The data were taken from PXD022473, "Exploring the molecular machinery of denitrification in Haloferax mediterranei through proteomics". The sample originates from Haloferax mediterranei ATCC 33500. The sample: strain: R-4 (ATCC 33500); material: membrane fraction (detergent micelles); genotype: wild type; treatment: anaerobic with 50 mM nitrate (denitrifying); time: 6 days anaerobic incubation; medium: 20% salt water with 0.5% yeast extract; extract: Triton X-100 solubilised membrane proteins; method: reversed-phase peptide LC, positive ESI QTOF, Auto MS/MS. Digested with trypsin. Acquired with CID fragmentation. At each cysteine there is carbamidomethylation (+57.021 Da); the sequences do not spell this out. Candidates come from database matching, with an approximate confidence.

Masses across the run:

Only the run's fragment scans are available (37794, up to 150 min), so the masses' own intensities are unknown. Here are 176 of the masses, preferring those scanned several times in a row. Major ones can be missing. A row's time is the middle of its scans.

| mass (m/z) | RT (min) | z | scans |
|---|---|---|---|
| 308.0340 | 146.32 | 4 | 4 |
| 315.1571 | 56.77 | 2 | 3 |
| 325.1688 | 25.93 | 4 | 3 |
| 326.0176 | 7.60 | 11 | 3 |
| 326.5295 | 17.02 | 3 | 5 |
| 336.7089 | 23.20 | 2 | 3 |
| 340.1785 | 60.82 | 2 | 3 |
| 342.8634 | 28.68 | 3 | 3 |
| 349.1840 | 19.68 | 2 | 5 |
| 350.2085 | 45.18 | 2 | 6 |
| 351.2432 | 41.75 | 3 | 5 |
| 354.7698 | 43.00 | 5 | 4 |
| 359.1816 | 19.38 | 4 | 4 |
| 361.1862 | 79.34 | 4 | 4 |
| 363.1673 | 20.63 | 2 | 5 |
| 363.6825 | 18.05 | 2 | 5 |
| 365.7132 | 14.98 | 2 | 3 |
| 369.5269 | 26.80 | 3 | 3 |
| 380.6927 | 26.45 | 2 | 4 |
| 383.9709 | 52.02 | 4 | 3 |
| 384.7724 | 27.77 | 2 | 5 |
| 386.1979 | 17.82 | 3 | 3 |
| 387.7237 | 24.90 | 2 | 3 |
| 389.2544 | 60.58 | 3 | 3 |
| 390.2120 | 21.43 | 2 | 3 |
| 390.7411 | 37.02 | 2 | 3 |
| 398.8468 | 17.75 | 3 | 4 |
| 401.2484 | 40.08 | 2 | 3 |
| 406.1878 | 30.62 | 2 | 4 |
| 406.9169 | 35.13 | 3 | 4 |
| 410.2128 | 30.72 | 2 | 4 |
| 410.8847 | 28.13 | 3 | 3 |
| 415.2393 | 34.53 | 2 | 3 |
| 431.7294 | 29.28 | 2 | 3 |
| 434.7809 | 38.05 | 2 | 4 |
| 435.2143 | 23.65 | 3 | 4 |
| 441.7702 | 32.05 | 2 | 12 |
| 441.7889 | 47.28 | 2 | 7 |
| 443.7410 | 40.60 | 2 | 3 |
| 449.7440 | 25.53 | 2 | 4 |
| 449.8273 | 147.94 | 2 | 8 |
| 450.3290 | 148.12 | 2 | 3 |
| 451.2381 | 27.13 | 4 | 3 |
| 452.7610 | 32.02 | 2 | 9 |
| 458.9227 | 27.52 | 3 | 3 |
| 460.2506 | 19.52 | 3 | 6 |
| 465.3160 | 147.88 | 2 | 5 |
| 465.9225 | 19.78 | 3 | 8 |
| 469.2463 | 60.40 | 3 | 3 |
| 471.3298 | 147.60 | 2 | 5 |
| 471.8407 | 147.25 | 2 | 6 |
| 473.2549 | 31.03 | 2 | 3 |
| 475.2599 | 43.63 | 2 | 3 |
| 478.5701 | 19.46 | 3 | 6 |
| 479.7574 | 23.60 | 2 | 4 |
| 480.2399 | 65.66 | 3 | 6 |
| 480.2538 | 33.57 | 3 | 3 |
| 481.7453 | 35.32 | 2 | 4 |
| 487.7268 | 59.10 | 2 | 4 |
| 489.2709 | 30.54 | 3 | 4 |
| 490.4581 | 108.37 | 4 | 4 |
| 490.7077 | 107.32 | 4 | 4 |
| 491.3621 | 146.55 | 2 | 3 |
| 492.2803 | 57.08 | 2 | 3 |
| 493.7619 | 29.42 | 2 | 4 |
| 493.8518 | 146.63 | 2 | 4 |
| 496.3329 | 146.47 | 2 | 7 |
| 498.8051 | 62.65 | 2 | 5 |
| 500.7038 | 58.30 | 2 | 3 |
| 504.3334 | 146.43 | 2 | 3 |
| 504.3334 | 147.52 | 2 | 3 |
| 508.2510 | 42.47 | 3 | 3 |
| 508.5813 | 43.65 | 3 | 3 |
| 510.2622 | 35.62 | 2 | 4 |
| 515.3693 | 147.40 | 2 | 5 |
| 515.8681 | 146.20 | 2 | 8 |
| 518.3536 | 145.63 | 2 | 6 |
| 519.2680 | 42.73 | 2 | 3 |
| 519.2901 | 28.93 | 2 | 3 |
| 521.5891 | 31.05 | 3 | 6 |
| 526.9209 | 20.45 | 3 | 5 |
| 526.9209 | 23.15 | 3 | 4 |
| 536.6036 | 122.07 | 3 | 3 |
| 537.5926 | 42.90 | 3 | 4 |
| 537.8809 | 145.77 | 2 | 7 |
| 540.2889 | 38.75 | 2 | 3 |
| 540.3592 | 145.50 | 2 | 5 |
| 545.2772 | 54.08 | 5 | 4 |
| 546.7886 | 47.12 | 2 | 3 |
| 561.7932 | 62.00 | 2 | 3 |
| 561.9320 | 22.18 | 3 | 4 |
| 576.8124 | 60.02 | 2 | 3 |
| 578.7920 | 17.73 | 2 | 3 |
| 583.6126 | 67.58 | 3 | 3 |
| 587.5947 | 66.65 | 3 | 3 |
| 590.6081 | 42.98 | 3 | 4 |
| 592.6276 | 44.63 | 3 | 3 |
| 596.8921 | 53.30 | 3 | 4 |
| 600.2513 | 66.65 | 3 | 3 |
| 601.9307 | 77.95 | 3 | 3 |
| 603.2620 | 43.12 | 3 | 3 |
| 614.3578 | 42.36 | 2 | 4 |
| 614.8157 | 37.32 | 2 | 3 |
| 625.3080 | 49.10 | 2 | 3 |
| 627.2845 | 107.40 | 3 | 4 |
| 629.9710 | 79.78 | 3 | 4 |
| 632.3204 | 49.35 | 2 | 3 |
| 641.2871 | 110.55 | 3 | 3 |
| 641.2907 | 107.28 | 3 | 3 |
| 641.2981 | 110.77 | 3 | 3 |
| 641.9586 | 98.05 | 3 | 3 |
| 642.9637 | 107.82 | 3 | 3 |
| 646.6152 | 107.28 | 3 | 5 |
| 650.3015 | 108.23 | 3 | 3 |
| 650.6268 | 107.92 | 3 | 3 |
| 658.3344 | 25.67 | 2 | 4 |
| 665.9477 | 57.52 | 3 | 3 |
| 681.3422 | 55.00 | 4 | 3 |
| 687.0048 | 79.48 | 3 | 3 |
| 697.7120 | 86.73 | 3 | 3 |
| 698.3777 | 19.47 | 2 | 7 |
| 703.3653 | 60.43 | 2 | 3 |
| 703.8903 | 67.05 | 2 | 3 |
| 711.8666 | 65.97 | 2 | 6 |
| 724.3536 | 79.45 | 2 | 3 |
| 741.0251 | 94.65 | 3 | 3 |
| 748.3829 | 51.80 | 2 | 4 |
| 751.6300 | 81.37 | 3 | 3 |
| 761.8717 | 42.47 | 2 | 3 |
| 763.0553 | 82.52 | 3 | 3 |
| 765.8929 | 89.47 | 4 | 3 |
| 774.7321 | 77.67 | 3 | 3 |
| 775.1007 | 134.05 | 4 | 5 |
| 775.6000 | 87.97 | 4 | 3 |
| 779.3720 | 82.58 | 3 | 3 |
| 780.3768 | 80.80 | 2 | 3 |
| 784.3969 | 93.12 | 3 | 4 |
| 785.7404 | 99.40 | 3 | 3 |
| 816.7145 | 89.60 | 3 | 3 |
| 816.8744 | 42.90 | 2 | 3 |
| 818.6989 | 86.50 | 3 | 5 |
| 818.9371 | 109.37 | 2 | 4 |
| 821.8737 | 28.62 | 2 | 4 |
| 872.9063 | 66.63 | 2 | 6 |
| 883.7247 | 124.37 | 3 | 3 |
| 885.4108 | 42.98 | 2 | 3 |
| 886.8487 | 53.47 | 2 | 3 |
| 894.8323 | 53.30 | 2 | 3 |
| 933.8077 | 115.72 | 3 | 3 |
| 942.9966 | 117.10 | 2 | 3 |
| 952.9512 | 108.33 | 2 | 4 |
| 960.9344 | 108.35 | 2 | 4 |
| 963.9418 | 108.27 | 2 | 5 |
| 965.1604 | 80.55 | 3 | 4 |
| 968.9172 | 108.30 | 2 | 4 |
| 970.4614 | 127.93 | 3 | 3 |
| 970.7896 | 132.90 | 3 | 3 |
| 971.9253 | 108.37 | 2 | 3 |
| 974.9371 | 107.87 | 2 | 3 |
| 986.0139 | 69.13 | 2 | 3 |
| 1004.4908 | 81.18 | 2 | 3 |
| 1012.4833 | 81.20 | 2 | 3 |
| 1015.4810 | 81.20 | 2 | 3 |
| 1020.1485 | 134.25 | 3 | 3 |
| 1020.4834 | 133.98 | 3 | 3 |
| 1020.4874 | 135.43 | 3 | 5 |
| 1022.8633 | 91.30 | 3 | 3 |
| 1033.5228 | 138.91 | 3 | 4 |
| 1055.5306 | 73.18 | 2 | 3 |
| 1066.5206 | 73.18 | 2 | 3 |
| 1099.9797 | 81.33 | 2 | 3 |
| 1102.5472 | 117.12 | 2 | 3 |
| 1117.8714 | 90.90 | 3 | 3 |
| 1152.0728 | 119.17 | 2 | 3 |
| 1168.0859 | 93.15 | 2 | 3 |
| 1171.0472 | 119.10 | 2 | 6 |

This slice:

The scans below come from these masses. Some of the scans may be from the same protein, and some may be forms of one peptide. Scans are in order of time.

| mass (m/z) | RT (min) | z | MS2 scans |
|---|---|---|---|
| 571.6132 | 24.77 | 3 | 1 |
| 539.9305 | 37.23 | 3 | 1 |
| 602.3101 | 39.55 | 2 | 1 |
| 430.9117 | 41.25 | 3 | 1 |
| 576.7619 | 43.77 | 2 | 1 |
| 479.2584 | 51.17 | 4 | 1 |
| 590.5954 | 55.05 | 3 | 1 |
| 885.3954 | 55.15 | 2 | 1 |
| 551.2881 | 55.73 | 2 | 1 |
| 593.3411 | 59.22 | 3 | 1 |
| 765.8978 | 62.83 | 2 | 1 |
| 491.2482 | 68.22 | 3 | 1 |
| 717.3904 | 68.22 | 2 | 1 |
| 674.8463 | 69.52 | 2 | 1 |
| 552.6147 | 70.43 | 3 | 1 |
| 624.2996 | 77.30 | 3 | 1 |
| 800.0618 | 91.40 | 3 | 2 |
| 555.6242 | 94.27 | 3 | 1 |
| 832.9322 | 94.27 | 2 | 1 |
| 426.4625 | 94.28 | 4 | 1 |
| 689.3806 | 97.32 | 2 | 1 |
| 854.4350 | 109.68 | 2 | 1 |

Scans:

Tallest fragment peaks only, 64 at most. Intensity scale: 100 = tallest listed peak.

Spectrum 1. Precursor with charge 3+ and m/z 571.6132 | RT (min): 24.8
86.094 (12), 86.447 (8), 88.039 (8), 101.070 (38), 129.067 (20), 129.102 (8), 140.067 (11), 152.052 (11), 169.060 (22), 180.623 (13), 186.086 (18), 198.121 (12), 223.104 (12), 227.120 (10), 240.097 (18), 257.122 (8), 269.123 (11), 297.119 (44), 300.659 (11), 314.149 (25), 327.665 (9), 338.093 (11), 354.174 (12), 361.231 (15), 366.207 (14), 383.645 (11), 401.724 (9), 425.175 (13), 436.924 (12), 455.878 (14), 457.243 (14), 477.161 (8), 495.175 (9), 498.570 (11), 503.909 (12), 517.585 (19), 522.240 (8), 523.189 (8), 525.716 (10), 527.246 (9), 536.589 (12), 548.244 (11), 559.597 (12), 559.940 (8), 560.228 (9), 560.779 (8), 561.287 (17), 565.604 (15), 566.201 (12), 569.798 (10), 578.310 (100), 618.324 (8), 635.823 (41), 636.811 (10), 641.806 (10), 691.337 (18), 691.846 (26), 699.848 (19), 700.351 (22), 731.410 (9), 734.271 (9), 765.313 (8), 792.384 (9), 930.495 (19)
Sequence: EGQQDPQQAIEEGKR (confidence 99%)
Ions assigned: Imm-L/I (86.094); Imm-D (88.039); Imm-Q (101.070); b2-18 (169.060); y3^2 (180.623); internal-GQ (186.086); internal-QQ (257.122); b3-18 (297.119); y5-18^2 (300.659); internal-PQQ (354.174); y6^2 (366.207); y7^2 (401.724); b4-18 (425.175); y8-17^2 (457.243); parent-18^3 (565.604); y10-17^2 (569.798); y10^2 (578.310); y5 (618.324); y11^2 (635.823); y12-17^2 (691.337); y12^2 (699.848); y12^2 iso1 (700.351); y6 (731.410); b7-18 (765.313); y14^2 (792.384); y8 (930.495)

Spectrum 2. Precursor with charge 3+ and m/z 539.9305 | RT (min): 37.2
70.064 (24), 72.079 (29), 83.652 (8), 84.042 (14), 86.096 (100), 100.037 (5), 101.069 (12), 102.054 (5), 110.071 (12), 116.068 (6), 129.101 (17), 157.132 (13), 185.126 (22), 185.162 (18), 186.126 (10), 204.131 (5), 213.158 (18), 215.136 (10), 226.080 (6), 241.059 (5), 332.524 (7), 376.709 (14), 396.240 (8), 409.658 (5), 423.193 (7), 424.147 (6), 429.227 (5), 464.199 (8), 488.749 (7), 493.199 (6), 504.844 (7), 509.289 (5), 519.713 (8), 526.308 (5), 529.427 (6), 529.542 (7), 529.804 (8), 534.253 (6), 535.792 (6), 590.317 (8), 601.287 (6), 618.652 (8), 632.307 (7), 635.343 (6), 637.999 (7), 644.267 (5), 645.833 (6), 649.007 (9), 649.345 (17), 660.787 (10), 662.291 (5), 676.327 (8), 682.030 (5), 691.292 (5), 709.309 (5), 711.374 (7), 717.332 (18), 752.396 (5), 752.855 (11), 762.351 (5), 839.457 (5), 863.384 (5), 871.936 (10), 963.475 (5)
Sequence: LALTQEEAEEYHGK (confidence 90%)
Ions assigned: Imm-L/I (86.096); Imm-E (102.054); Imm-H (110.071); y1-18 (129.101); a2 (157.132); b2 (185.126); y2 (204.131); parent-17^3 (534.253); y11^2 (660.787); y12^2 (717.332); y13^2 (752.855); y6 (762.351)

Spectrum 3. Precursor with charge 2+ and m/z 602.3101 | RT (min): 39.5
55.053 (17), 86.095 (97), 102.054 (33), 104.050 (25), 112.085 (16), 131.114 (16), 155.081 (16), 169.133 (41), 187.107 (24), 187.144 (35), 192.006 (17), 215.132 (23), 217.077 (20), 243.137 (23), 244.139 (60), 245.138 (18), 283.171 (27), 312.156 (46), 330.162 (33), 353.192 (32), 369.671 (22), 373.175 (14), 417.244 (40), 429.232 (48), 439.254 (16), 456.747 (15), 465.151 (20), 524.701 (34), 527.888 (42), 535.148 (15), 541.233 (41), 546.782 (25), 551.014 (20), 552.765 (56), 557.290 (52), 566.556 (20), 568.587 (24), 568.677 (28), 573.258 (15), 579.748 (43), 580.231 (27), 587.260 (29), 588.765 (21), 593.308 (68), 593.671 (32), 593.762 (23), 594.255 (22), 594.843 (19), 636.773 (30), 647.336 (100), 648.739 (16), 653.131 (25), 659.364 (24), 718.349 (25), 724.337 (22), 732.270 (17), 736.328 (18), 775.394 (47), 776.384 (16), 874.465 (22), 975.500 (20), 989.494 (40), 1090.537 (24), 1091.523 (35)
Sequence: LTDVQTEIER (confidence 90%)
Ions assigned: Imm-L/I (86.095); Imm-E (102.054); Imm-R-17 (112.085); a2 (187.144); b3-18 (312.156); b3 (330.162); y3 (417.244); b4 (429.232); b5 (557.290); parent-18^2 (593.308); y5 (647.336); y6 (775.394); y7 (874.465); y8 (989.494); y9 (1090.537)

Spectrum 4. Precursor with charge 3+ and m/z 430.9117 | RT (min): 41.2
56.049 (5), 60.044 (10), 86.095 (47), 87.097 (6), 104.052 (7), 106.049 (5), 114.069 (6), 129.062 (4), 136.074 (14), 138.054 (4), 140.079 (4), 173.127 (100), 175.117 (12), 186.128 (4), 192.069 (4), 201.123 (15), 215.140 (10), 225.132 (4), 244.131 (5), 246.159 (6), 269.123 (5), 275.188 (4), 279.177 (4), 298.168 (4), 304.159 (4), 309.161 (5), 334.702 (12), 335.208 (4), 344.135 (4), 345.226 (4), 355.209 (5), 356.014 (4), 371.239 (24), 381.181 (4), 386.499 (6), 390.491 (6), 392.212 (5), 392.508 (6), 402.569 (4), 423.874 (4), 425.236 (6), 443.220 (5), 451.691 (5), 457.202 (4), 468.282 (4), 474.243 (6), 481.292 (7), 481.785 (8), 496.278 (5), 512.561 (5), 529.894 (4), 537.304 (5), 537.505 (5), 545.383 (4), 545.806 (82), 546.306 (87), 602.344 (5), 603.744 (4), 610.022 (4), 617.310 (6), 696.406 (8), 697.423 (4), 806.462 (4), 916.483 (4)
Sequence: SIERPLYSVAR (confidence 99%)
Ions assigned: a1 (60.044); Imm-L/I (86.095); Imm-L/I iso1 (87.097); Imm-Y (136.074); a2 (173.127); y1 (175.117); b2 (201.123); y2 (246.159); y5^2 (298.168); y3 (345.226); parent-17^3 (425.236); y8^2 (481.292); y9^2 (545.806); y9^2 iso1 (546.306); y10^2 (602.344); b6 (696.406)

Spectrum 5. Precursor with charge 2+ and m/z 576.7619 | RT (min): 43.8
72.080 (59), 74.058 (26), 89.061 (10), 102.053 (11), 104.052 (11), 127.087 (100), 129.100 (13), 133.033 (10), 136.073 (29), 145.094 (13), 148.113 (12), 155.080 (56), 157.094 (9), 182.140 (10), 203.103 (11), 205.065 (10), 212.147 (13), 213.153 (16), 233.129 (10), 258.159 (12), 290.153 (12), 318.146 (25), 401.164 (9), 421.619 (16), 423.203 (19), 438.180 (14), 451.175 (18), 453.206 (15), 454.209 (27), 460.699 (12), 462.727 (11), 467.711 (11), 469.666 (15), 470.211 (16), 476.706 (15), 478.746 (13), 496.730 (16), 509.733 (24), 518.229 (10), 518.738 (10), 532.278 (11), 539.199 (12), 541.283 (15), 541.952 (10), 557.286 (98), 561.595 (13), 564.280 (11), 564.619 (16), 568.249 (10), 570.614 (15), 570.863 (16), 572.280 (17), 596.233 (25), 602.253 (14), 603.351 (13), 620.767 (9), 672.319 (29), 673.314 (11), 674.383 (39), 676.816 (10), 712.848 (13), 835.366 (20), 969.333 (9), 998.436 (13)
Sequence: GPYYDPMGPR (confidence 90%)
Ions assigned: Imm-M (104.052); a2 (127.087); Imm-Y (136.073); b2 (155.080); a3 (290.153); b3 (318.146); y5 (557.286); parent-17^2 (568.249); b5 (596.233); y6 (672.319); y7 (835.366); y8 (998.436)

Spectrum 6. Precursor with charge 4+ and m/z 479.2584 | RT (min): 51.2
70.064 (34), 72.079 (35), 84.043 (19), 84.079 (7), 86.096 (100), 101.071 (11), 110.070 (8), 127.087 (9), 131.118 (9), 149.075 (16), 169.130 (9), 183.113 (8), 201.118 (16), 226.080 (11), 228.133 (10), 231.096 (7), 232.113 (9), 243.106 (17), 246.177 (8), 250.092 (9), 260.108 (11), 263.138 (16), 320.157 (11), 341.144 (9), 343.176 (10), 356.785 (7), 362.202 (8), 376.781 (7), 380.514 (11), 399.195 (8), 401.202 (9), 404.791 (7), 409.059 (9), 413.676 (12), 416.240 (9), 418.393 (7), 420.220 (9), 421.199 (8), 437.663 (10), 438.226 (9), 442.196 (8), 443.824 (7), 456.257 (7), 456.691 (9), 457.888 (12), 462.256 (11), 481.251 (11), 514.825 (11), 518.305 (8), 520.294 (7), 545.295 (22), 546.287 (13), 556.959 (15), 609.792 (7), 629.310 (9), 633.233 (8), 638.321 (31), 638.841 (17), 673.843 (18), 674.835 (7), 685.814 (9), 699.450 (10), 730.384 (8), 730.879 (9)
Sequence: INQVLAGEFRPVGDDRK (confidence 90%)
Ions assigned: Imm-P (70.064); Imm-V (72.079); Imm-E-18 (84.043); Imm-K-17 (84.079); Imm-L/I (86.096); Imm-Q (101.071); b2 (228.133); b4-17 (438.226); y9^2 (545.295); y11-18^2 (629.310); y11^2 (638.321); y12^2 (673.843); y13^2 (730.384); y13^2 iso1 (730.879)

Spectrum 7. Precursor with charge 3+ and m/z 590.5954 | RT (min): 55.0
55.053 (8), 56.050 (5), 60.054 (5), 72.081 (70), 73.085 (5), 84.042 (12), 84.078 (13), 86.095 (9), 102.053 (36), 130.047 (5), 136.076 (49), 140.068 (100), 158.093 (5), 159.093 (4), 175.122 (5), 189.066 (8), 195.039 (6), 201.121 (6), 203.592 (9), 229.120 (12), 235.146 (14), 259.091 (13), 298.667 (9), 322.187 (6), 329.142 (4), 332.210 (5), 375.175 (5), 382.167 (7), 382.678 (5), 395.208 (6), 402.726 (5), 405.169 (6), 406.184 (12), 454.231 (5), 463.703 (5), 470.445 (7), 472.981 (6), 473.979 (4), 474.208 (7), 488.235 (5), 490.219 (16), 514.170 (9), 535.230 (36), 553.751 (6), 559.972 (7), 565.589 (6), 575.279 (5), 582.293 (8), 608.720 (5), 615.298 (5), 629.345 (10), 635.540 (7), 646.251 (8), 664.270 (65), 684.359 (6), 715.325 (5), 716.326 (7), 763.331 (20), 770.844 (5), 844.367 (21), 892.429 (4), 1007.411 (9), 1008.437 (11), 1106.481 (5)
Sequence: DNDKIEEYVEECAR (confidence 99%)
Ions assigned: Imm-V (72.081); Imm-V iso1 (73.085); Imm-L/I (86.095); Imm-E (102.053); Imm-Y (136.076); y1-17 (158.093); y1 (175.122); internal-EE (259.091); y6^2 (382.167); y3 (406.184); y7^2 (463.703); y4 (535.230); b9^2 (553.751); y5-18 (646.251); y5 (664.270); b6 (715.325); y6 (763.331); y12^2 (770.844); b7 (844.367); b9 (1106.481)

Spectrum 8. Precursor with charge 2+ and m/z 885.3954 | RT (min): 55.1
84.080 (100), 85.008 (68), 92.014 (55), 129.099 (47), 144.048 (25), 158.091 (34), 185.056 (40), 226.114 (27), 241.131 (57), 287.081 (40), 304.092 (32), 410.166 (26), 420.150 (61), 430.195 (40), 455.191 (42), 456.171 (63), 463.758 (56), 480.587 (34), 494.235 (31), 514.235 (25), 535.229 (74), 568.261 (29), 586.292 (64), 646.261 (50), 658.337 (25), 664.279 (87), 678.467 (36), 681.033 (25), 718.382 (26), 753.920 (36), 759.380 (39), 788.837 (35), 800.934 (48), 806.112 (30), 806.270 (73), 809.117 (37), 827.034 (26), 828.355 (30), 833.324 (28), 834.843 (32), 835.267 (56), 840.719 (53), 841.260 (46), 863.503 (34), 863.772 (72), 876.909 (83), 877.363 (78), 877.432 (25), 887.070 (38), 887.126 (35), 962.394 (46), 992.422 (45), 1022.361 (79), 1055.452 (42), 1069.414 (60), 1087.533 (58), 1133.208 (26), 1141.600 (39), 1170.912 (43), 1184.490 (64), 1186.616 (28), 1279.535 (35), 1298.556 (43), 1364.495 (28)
Sequence: DNDKIEEYVEECAR (confidence 90%)
Ions assigned: y1-17 (158.091); b4-18 (455.191); b4-17 (456.171); y4 (535.229); b5-18 (568.261); b5 (586.292); y5-18 (646.261); y5 (664.279); y8 (1055.452); y9 (1184.490)

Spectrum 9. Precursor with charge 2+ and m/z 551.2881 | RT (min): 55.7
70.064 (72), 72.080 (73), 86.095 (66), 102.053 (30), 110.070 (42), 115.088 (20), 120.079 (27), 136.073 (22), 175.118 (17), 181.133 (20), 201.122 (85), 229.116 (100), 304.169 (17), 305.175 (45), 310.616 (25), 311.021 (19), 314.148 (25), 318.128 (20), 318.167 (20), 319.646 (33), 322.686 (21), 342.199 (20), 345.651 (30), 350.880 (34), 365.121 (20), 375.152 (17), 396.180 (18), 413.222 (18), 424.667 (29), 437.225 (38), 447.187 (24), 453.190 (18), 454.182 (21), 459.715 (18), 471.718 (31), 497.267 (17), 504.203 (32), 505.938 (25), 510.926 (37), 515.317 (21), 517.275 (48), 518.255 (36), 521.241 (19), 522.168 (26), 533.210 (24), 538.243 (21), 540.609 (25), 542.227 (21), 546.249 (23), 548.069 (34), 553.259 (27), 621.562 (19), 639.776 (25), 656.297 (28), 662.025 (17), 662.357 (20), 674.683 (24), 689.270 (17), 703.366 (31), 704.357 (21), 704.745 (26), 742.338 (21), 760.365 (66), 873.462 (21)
Sequence: VELGWEVNR (confidence 98%)
Ions assigned: Imm-V (72.080); Imm-L/I (86.095); Imm-E (102.053); y1 (175.118); a2 (201.122); b2 (229.116); b3 (342.199); y7^2 (437.225); y4 (517.275); y5 (703.366); y6 (760.365); y7 (873.462)

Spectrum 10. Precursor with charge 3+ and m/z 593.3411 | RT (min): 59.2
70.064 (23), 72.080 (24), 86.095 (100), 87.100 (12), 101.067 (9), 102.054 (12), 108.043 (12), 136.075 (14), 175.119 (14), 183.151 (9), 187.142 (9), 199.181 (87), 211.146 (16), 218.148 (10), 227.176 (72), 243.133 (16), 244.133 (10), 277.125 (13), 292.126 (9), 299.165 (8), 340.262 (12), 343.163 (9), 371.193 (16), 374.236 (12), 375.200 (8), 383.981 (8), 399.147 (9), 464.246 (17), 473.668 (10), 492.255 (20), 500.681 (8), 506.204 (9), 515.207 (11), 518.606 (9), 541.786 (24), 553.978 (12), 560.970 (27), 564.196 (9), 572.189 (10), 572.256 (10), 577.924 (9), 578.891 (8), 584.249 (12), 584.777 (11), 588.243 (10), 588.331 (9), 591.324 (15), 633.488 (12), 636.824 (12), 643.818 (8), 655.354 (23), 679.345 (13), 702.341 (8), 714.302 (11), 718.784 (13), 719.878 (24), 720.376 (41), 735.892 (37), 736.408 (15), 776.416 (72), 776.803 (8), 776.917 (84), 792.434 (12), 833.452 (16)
Sequence: LIIEQVVGAPSRPNER (confidence 90%)
Ions assigned: Imm-P (70.064); Imm-V (72.080); Imm-L/I (86.095); Imm-L/I iso1 (87.100); Imm-E (102.054); y1 (175.119); a2 (199.181); b2 (227.176); internal-IE (243.133); b3 (340.262); internal-IEQ (371.193); y9^2 (492.255); y10^2 (541.786); y11^2 (591.324); y12^2 (655.354); y13^2 (719.878); y13^2 iso1 (720.376); y14^2 (776.416); y14^2 iso1 (776.917)

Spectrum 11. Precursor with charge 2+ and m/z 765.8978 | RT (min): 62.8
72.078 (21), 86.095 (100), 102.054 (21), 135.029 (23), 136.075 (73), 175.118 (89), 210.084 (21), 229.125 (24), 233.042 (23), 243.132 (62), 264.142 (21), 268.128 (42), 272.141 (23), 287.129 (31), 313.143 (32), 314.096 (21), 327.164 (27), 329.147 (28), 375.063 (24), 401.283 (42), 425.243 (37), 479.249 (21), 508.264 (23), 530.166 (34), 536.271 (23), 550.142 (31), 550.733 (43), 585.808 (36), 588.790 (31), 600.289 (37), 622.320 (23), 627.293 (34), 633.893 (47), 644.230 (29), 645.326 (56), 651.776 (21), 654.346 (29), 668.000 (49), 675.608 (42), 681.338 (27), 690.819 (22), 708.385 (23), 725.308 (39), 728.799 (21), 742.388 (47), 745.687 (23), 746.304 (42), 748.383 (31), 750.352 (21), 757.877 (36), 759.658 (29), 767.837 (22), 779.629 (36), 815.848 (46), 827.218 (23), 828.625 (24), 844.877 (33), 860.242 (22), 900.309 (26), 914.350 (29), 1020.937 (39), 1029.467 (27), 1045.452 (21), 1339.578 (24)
Sequence: unidentified

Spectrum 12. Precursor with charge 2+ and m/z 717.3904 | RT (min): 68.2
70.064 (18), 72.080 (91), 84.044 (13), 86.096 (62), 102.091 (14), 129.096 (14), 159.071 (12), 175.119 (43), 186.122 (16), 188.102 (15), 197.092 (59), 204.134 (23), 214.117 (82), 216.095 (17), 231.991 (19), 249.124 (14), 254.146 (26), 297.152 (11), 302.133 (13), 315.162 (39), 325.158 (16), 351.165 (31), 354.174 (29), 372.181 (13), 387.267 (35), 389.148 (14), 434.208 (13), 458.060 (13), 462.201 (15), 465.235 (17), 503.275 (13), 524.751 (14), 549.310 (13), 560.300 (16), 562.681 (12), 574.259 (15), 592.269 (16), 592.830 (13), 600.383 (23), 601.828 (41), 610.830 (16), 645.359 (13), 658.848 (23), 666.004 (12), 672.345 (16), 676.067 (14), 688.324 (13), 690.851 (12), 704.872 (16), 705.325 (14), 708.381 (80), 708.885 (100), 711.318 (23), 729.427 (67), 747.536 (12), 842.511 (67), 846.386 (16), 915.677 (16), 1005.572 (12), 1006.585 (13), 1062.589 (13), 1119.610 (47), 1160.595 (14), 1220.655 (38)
Sequence: VNTGGYIENVLVR (confidence 99%)
Ions assigned: Imm-V (72.080); Imm-E-18 (84.044); Imm-L/I (86.096); y1 (175.119); a2 (186.122); internal-NT-28 (188.102); b2-17 (197.092); b2 (214.117); internal-NT (216.095); b3-18 (297.152); b3 (315.162); b4-18 (354.174); b4 (372.181); y3 (387.267); y10^2 (560.300); b6-18 (574.259); b6 (592.269); y5 (600.383); y11-18^2 (601.828); y11^2 (610.830); y12-18^2 (658.848); b7-17 (688.324); parent-18^2 (708.381); parent-17^2 (708.885); y6 (729.427); y7 (842.511); y8 (1005.572); y9 (1062.589); y10 (1119.610); b11 (1160.595); y11 (1220.655)

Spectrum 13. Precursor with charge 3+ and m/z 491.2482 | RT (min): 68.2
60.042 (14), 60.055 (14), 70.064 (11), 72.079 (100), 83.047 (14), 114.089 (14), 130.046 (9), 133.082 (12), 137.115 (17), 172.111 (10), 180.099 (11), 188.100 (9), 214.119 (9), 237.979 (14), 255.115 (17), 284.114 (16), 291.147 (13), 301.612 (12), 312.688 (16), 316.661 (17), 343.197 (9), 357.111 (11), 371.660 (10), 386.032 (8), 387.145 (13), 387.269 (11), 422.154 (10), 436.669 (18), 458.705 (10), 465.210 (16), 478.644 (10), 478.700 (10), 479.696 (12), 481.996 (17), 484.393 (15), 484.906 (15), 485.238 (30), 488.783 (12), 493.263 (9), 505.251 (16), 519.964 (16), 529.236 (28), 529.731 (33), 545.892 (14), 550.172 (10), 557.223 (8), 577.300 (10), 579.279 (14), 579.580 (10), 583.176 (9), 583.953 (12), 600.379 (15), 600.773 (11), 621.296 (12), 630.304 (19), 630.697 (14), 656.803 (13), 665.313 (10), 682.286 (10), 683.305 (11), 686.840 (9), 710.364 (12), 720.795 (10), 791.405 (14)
Sequence: VNTGGYIENVLVR + a calcium ion in place of two protons (+37.947 Da) (site open) (confidence 30%)
Ions assigned: Imm-V (72.079); b2 (214.119); y3 (387.269); parent-18^3 (485.238); y10^2 (579.279); y5 (600.379); y11-17^2 (621.296); y12^2 (686.840)

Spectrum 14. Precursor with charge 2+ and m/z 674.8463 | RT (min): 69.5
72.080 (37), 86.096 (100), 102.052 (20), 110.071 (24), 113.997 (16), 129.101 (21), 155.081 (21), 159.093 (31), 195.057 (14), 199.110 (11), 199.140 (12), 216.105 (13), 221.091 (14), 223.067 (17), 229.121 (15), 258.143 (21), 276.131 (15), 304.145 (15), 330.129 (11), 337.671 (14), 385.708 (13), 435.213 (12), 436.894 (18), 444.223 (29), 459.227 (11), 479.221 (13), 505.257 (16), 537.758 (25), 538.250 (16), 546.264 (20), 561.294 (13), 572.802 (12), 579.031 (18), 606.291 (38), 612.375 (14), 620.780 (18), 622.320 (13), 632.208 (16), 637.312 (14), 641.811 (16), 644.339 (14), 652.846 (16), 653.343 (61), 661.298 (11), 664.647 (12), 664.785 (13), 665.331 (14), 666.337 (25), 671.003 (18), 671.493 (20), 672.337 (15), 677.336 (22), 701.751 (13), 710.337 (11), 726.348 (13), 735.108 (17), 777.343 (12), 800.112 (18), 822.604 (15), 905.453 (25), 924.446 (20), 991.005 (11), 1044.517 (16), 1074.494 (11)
Sequence: SGLWGK[Carbamyl]ATSWGR (confidence 40%)
Ions assigned: Imm-L/I (86.096); Imm-W (159.093); b3 (258.143); b4 (444.223); y4 (505.257); y9-17^2 (537.758); y9^2 (546.264); y5 (606.291); y11-18^2 (622.320); parent-17^2 (666.337); b6 (672.337); y6 (677.336); b7-17 (726.348); y8 (905.453); y9-17 (1074.494)

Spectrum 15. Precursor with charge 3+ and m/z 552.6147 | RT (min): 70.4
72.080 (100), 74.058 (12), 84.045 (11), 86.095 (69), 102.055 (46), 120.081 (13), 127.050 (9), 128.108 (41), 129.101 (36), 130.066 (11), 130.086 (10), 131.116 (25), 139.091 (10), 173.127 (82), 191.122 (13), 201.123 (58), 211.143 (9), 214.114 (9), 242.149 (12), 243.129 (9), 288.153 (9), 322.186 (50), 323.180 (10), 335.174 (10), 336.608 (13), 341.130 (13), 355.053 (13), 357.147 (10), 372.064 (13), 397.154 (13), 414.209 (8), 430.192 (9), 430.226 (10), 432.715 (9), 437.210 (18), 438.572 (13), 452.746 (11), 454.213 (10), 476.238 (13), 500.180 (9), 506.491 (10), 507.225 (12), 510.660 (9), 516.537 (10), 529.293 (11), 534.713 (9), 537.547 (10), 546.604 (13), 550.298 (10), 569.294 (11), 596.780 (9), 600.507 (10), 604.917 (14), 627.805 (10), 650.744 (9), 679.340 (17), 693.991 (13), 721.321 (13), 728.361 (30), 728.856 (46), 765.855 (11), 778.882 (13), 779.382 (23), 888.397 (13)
Sequence: VTSIKEDGFELDFR (confidence 99%)
Ions assigned: Imm-V (72.080); Imm-E-18 (84.045); Imm-L/I (86.095); Imm-E (102.055); Imm-F (120.081); a2 (173.127); b2 (201.123); b3 (288.153); y2 (322.186); internal-KEDG (430.192); y3 (437.210); parent-18^3 (546.604); y4 (550.298); y5 (679.340); y12^2 (728.361); y13^2 (778.882); y13^2 iso1 (779.382)

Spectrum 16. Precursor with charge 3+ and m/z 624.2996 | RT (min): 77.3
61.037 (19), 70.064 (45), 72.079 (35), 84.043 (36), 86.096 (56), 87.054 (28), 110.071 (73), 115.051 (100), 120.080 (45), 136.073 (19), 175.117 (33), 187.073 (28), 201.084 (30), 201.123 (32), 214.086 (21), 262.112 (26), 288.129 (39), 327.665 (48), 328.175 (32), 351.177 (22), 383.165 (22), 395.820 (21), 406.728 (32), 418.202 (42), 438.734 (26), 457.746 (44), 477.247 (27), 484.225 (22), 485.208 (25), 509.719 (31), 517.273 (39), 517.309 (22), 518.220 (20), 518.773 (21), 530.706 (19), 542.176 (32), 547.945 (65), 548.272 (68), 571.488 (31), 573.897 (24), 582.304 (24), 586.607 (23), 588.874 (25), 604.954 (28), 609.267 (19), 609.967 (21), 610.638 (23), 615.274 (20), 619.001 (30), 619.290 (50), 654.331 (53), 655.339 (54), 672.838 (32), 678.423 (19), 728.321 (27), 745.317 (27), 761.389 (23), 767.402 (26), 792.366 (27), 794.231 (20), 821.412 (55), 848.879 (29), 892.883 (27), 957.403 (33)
Sequence: [Carbamyl]-ADPDRPFDFLHVNER (confidence 85%)
Ions assigned: Imm-P (70.064); Imm-V (72.079); Imm-E-18 (84.043); Imm-L/I (86.096); a1 (87.054); Imm-H (110.071); b1 (115.051); Imm-F (120.080); y1 (175.117); y5^2 (327.665); internal-HVN (351.177); y3 (418.202); y7^2 (457.746); y4 (517.273); y13^3 (547.945); y5 (654.331); y6 (767.402); y13^2 (821.412); b14^2 (848.879); b8 (957.403)

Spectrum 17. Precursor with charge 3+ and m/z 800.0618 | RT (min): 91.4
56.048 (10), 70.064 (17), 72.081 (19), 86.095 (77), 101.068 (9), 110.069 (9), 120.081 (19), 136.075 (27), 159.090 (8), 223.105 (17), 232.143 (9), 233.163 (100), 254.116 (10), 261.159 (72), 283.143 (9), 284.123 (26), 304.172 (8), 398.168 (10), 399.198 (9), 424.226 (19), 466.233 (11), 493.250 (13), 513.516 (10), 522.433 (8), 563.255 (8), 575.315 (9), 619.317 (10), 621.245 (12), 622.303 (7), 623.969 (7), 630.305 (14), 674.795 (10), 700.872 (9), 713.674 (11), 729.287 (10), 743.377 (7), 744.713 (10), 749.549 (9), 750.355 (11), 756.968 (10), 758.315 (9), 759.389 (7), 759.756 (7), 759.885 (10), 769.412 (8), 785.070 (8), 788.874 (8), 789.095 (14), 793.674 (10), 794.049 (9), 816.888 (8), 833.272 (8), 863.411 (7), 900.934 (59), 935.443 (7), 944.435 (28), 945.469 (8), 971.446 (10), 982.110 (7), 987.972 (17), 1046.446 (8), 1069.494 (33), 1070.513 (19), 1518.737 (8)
Sequence: LFYSSPADPIDSELSTLYHDK (confidence 90%)
Ions assigned: Imm-P (70.064); Imm-L/I (86.095); Imm-H (110.069); Imm-F (120.081); Imm-Y (136.075); a2 (233.163); b2 (261.159); internal-PAD (284.123); internal-FYS (398.168); y3 (399.198); b3 (424.226); b4-18 (493.250); y13^2 (759.389); y13^2 iso1 (759.885); parent-18^3 (794.049); y14^2 (816.888); y7 (863.411); y16^2 (900.934); y17-18^2 (935.443); y17^2 (944.435); y18^2 (987.972); y19^2 (1069.494)

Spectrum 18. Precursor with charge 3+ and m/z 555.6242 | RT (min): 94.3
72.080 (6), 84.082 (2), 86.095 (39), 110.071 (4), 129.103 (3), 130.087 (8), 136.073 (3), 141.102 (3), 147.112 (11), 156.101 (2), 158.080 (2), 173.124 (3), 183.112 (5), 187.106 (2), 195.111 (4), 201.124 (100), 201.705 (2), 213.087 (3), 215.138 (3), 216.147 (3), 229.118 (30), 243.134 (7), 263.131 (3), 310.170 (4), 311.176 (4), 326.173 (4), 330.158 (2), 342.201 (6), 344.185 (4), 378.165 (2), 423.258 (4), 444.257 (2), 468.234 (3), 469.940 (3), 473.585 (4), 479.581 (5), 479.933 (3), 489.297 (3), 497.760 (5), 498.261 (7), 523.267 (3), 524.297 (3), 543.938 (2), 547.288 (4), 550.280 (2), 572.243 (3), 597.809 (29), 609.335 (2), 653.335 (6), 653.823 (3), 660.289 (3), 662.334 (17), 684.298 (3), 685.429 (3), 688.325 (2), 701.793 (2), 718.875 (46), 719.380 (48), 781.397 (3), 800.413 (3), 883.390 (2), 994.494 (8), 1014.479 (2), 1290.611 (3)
Sequence: DILETVGHYVDIYK (confidence 99%)
Ions assigned: Imm-V (72.080); Imm-K-17 (84.082); Imm-L/I (86.095); Imm-H (110.071); y1-18 (129.103); y1-17 (130.087); Imm-Y (136.073); y1 (147.112); a2 (201.124); internal-LE-28 (215.138); b2 (229.118); internal-LE (243.134); b3 (342.201); internal-YVD (378.165); y3 (423.258); y12^3 (479.581); y8^2 (497.760); y9^2 (547.288); y10^2 (597.809); y11-18^2 (653.335); y11-17^2 (653.823); y11^2 (662.334); y12^2 (718.875); y12^2 iso1 (719.380); y6 (800.413); y8 (994.494)

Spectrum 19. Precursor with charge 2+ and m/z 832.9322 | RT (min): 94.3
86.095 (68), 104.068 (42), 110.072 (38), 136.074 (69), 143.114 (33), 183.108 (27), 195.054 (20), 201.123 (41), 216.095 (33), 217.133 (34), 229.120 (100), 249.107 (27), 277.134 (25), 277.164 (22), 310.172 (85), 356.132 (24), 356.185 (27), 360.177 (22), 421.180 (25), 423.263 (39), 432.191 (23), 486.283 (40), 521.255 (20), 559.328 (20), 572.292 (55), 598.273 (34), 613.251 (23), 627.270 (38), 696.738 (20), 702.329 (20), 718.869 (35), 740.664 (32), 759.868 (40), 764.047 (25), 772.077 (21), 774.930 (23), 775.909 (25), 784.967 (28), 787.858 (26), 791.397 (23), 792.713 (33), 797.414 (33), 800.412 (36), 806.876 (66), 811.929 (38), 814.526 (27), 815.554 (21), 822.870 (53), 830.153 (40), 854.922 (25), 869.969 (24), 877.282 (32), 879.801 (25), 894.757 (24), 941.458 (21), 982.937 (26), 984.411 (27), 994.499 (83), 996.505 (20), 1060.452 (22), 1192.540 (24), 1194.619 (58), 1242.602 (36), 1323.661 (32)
The same neutral mass as scan 18, in a different charge state and at about the same time. The peaks in common include scan 18's b2, y3, y6, y8 and y12^2.
Sequence: DILETVGHYVDIYK (confidence 99%)
Ions assigned: Imm-L/I (86.095); Imm-H (110.072); Imm-Y (136.074); a2 (201.123); b2 (229.120); y2 (310.172); y3 (423.263); y4-17 (521.255); b5 (572.292); y12^2 (718.869); b13^2 (759.868); y6 (800.412); y8 (994.499); y10 (1194.619); b11 (1242.602); y11 (1323.661)

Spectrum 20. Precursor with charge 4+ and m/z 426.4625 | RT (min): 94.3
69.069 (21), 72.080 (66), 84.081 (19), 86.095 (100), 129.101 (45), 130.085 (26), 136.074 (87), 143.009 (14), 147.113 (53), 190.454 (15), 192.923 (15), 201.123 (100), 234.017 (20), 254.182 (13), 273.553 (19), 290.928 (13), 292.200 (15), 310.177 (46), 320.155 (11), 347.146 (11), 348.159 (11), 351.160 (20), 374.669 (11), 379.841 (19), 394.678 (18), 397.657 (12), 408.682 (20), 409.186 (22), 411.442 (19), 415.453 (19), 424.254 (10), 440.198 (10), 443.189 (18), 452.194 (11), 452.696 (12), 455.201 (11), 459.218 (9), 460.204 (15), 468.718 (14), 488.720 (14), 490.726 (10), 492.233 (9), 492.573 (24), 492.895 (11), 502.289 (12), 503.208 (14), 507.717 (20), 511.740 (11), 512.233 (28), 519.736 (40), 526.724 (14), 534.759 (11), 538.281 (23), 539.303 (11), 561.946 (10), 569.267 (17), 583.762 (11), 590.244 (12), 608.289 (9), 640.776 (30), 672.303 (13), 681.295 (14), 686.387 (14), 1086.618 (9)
Sequence: DILETVGHYVDIYK and a potassium ion in place of a proton (+37.956 Da), position not fixed by the fragments (confidence 40%)
Ions assigned: Imm-V (72.080); Imm-K-17 (84.081); Imm-L/I (86.095); y1-18 (129.101); y1-17 (130.085); Imm-Y (136.074); y1 (147.113); y2 (310.177); b8-18^2 (443.189); b8^2 (452.194); b8^2 iso1 (452.696); y4 (538.281); b11^2 (640.776)

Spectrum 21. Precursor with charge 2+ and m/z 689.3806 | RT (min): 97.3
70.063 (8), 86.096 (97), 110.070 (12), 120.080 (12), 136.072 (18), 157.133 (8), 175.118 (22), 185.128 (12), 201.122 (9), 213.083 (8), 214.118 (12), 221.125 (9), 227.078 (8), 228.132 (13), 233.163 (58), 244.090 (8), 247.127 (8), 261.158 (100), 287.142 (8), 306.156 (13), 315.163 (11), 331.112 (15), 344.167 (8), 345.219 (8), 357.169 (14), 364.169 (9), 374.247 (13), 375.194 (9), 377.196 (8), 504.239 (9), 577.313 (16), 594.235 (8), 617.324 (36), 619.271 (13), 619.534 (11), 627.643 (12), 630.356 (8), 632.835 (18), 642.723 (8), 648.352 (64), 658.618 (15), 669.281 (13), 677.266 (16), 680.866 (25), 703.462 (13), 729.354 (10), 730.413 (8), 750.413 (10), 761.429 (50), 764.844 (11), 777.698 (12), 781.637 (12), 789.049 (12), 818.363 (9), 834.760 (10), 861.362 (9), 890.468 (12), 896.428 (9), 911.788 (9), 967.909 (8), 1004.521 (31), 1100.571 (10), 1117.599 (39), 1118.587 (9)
Sequence: IFINEIASLAMR (confidence 99%)
Ions assigned: Imm-L/I (86.096); Imm-F (120.080); internal-IA-28 (157.133); y1 (175.118); internal-IA (185.128); internal-SL (201.122); internal-IN (228.132); a2 (233.163); internal-NE (244.090); b2 (261.158); y2 (306.156); b3 (374.247); y3 (377.196); internal-FINE (504.239); y5 (577.313); b5 (617.324); y11^2 (632.835); y6 (648.352); parent-17^2 (680.866); b6 (730.413); y7 (761.429); y8 (890.468); y9 (1004.521); y10-17 (1100.571); y10 (1117.599)

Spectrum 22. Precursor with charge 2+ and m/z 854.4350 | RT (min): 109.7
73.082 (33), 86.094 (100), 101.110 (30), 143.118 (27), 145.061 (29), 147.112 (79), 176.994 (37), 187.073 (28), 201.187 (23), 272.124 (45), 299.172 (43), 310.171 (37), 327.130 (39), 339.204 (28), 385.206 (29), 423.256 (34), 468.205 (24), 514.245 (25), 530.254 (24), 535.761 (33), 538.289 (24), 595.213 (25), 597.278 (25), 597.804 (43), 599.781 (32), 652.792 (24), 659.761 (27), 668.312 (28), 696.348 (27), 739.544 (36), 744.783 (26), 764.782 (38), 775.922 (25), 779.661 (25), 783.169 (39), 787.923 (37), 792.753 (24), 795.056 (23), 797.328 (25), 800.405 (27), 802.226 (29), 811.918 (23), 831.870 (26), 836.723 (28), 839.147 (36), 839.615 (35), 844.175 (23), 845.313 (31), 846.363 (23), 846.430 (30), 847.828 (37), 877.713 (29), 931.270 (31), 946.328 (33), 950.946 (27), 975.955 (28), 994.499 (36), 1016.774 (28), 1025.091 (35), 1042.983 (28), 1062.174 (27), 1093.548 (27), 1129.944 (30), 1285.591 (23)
Compared with scan 18, this peptide measures about 43.00 Da heavier. Recurring here: scan 18's y1, y3, y6, y8 and y10^2. Shifted by that mass: scan 18's b2 to 272.124, b3 to 385.206.
Sequence: [Carbamyl]-DILETVGHYVDIYK (confidence 75%)
Ions assigned: Imm-L/I (86.094); y1 (147.112); b2 (272.124); y2 (310.171); b3 (385.206); y3 (423.256); b4 (514.245); y4 (538.289); b5-18 (597.278); y10^2 (597.804); b6-18 (696.348); y6 (800.405); y8 (994.499); y9 (1093.548); b11 (1285.591)

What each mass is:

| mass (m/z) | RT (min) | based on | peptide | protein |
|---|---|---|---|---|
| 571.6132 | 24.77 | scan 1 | EGQQDPQQAIEEGKR | Phosphosulfolactate synthase (I3R9U1) |
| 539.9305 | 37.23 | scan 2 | LALTQEEAEEYHGK | rpoA' |
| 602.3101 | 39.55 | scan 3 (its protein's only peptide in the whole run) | LTDVQTEIER | DUF4349 domain-containing protein (I3R564) (rests on one peptide) |
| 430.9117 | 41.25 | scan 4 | SIERPLYSVAR | Actin-like protein N-terminal domain-containing protein (I3R6E5) |
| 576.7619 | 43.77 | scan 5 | GPYYDPMGPR | Phosphosulfolactate synthase (I3R9U1) |
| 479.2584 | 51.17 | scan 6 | INQVLAGEFRPVGDDRK | rpoA' |
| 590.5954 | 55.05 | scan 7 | DNDKIEEYVEECAR | Phosphosulfolactate synthase (I3R9U1) |
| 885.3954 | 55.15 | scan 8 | DNDKIEEYVEECAR | Phosphosulfolactate synthase (I3R9U1) |
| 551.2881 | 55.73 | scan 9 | VELGWEVNR | rpoA' |
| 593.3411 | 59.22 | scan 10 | LIIEQVVGAPSRPNER | Actin-like protein N-terminal domain-containing protein (I3R6E5) |
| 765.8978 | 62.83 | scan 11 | no label | - |
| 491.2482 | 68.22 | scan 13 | VNTGGYIENVLVR with a calcium ion in place of two protons (+37.947 Da); the site is not settled (only a guess) | Phosphosulfolactate synthase (I3R9U1), if the peptide is right |
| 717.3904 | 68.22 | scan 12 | VNTGGYIENVLVR | Phosphosulfolactate synthase (I3R9U1) |
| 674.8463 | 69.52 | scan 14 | SGLWGK[Carbamyl]ATSWGR (only a guess) | Phosphosulfolactate synthase (I3R9U1), if the peptide is right |
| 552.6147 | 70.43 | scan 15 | VTSIKEDGFELDFR | Actin-like protein N-terminal domain-containing protein (I3R6E5) |
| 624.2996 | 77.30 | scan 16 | [Carbamyl]-ADPDRPFDFLHVNER | Phosphosulfolactate synthase (I3R9U1) |
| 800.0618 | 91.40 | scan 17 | LFYSSPADPIDSELSTLYHDK | Actin-like protein N-terminal domain-containing protein (I3R6E5) |
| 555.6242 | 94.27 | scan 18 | DILETVGHYVDIYK | Phosphosulfolactate synthase (I3R9U1) |
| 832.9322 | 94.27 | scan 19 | DILETVGHYVDIYK | Phosphosulfolactate synthase (I3R9U1) |
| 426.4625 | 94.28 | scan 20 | DILETVGHYVDIYK with a potassium ion in place of a proton (+37.956 Da) (unlocalised) (only a guess) | Phosphosulfolactate synthase (I3R9U1), if the peptide is right |
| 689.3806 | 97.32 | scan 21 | IFINEIASLAMR | rpoA' |
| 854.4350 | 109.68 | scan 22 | [Carbamyl]-DILETVGHYVDIYK (uncertain) | Phosphosulfolactate synthase (I3R9U1), if the peptide is right |

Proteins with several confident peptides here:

- Scans 1, 5, 7, 8, 12, 16, 18 and 19: 6 peptides of Phosphosulfolactate synthase (HFX_5167, I3R9U1). These scans cover residues 2-16, 30-39, 43-56, 84-110 and 166-180 of its 275 residues. Scans 13, 14, 20 and 22 may belong here too.
- Scans 2, 6, 9 and 21: 4 peptides of DNA-directed RNA polymerase subunit Rpo1N (rpoA', I3R1G2). These scans cover residues 107-120, 213-229, 472-480 and 683-694 of its 976 residues.
- Scans 4, 10, 15 and 17: 4 peptides of Actin-like protein N-terminal domain-containing protein (HFX_2114, I3R6E5). These scans cover residues 98-134, 216-229 and 305-315 of its 382 residues.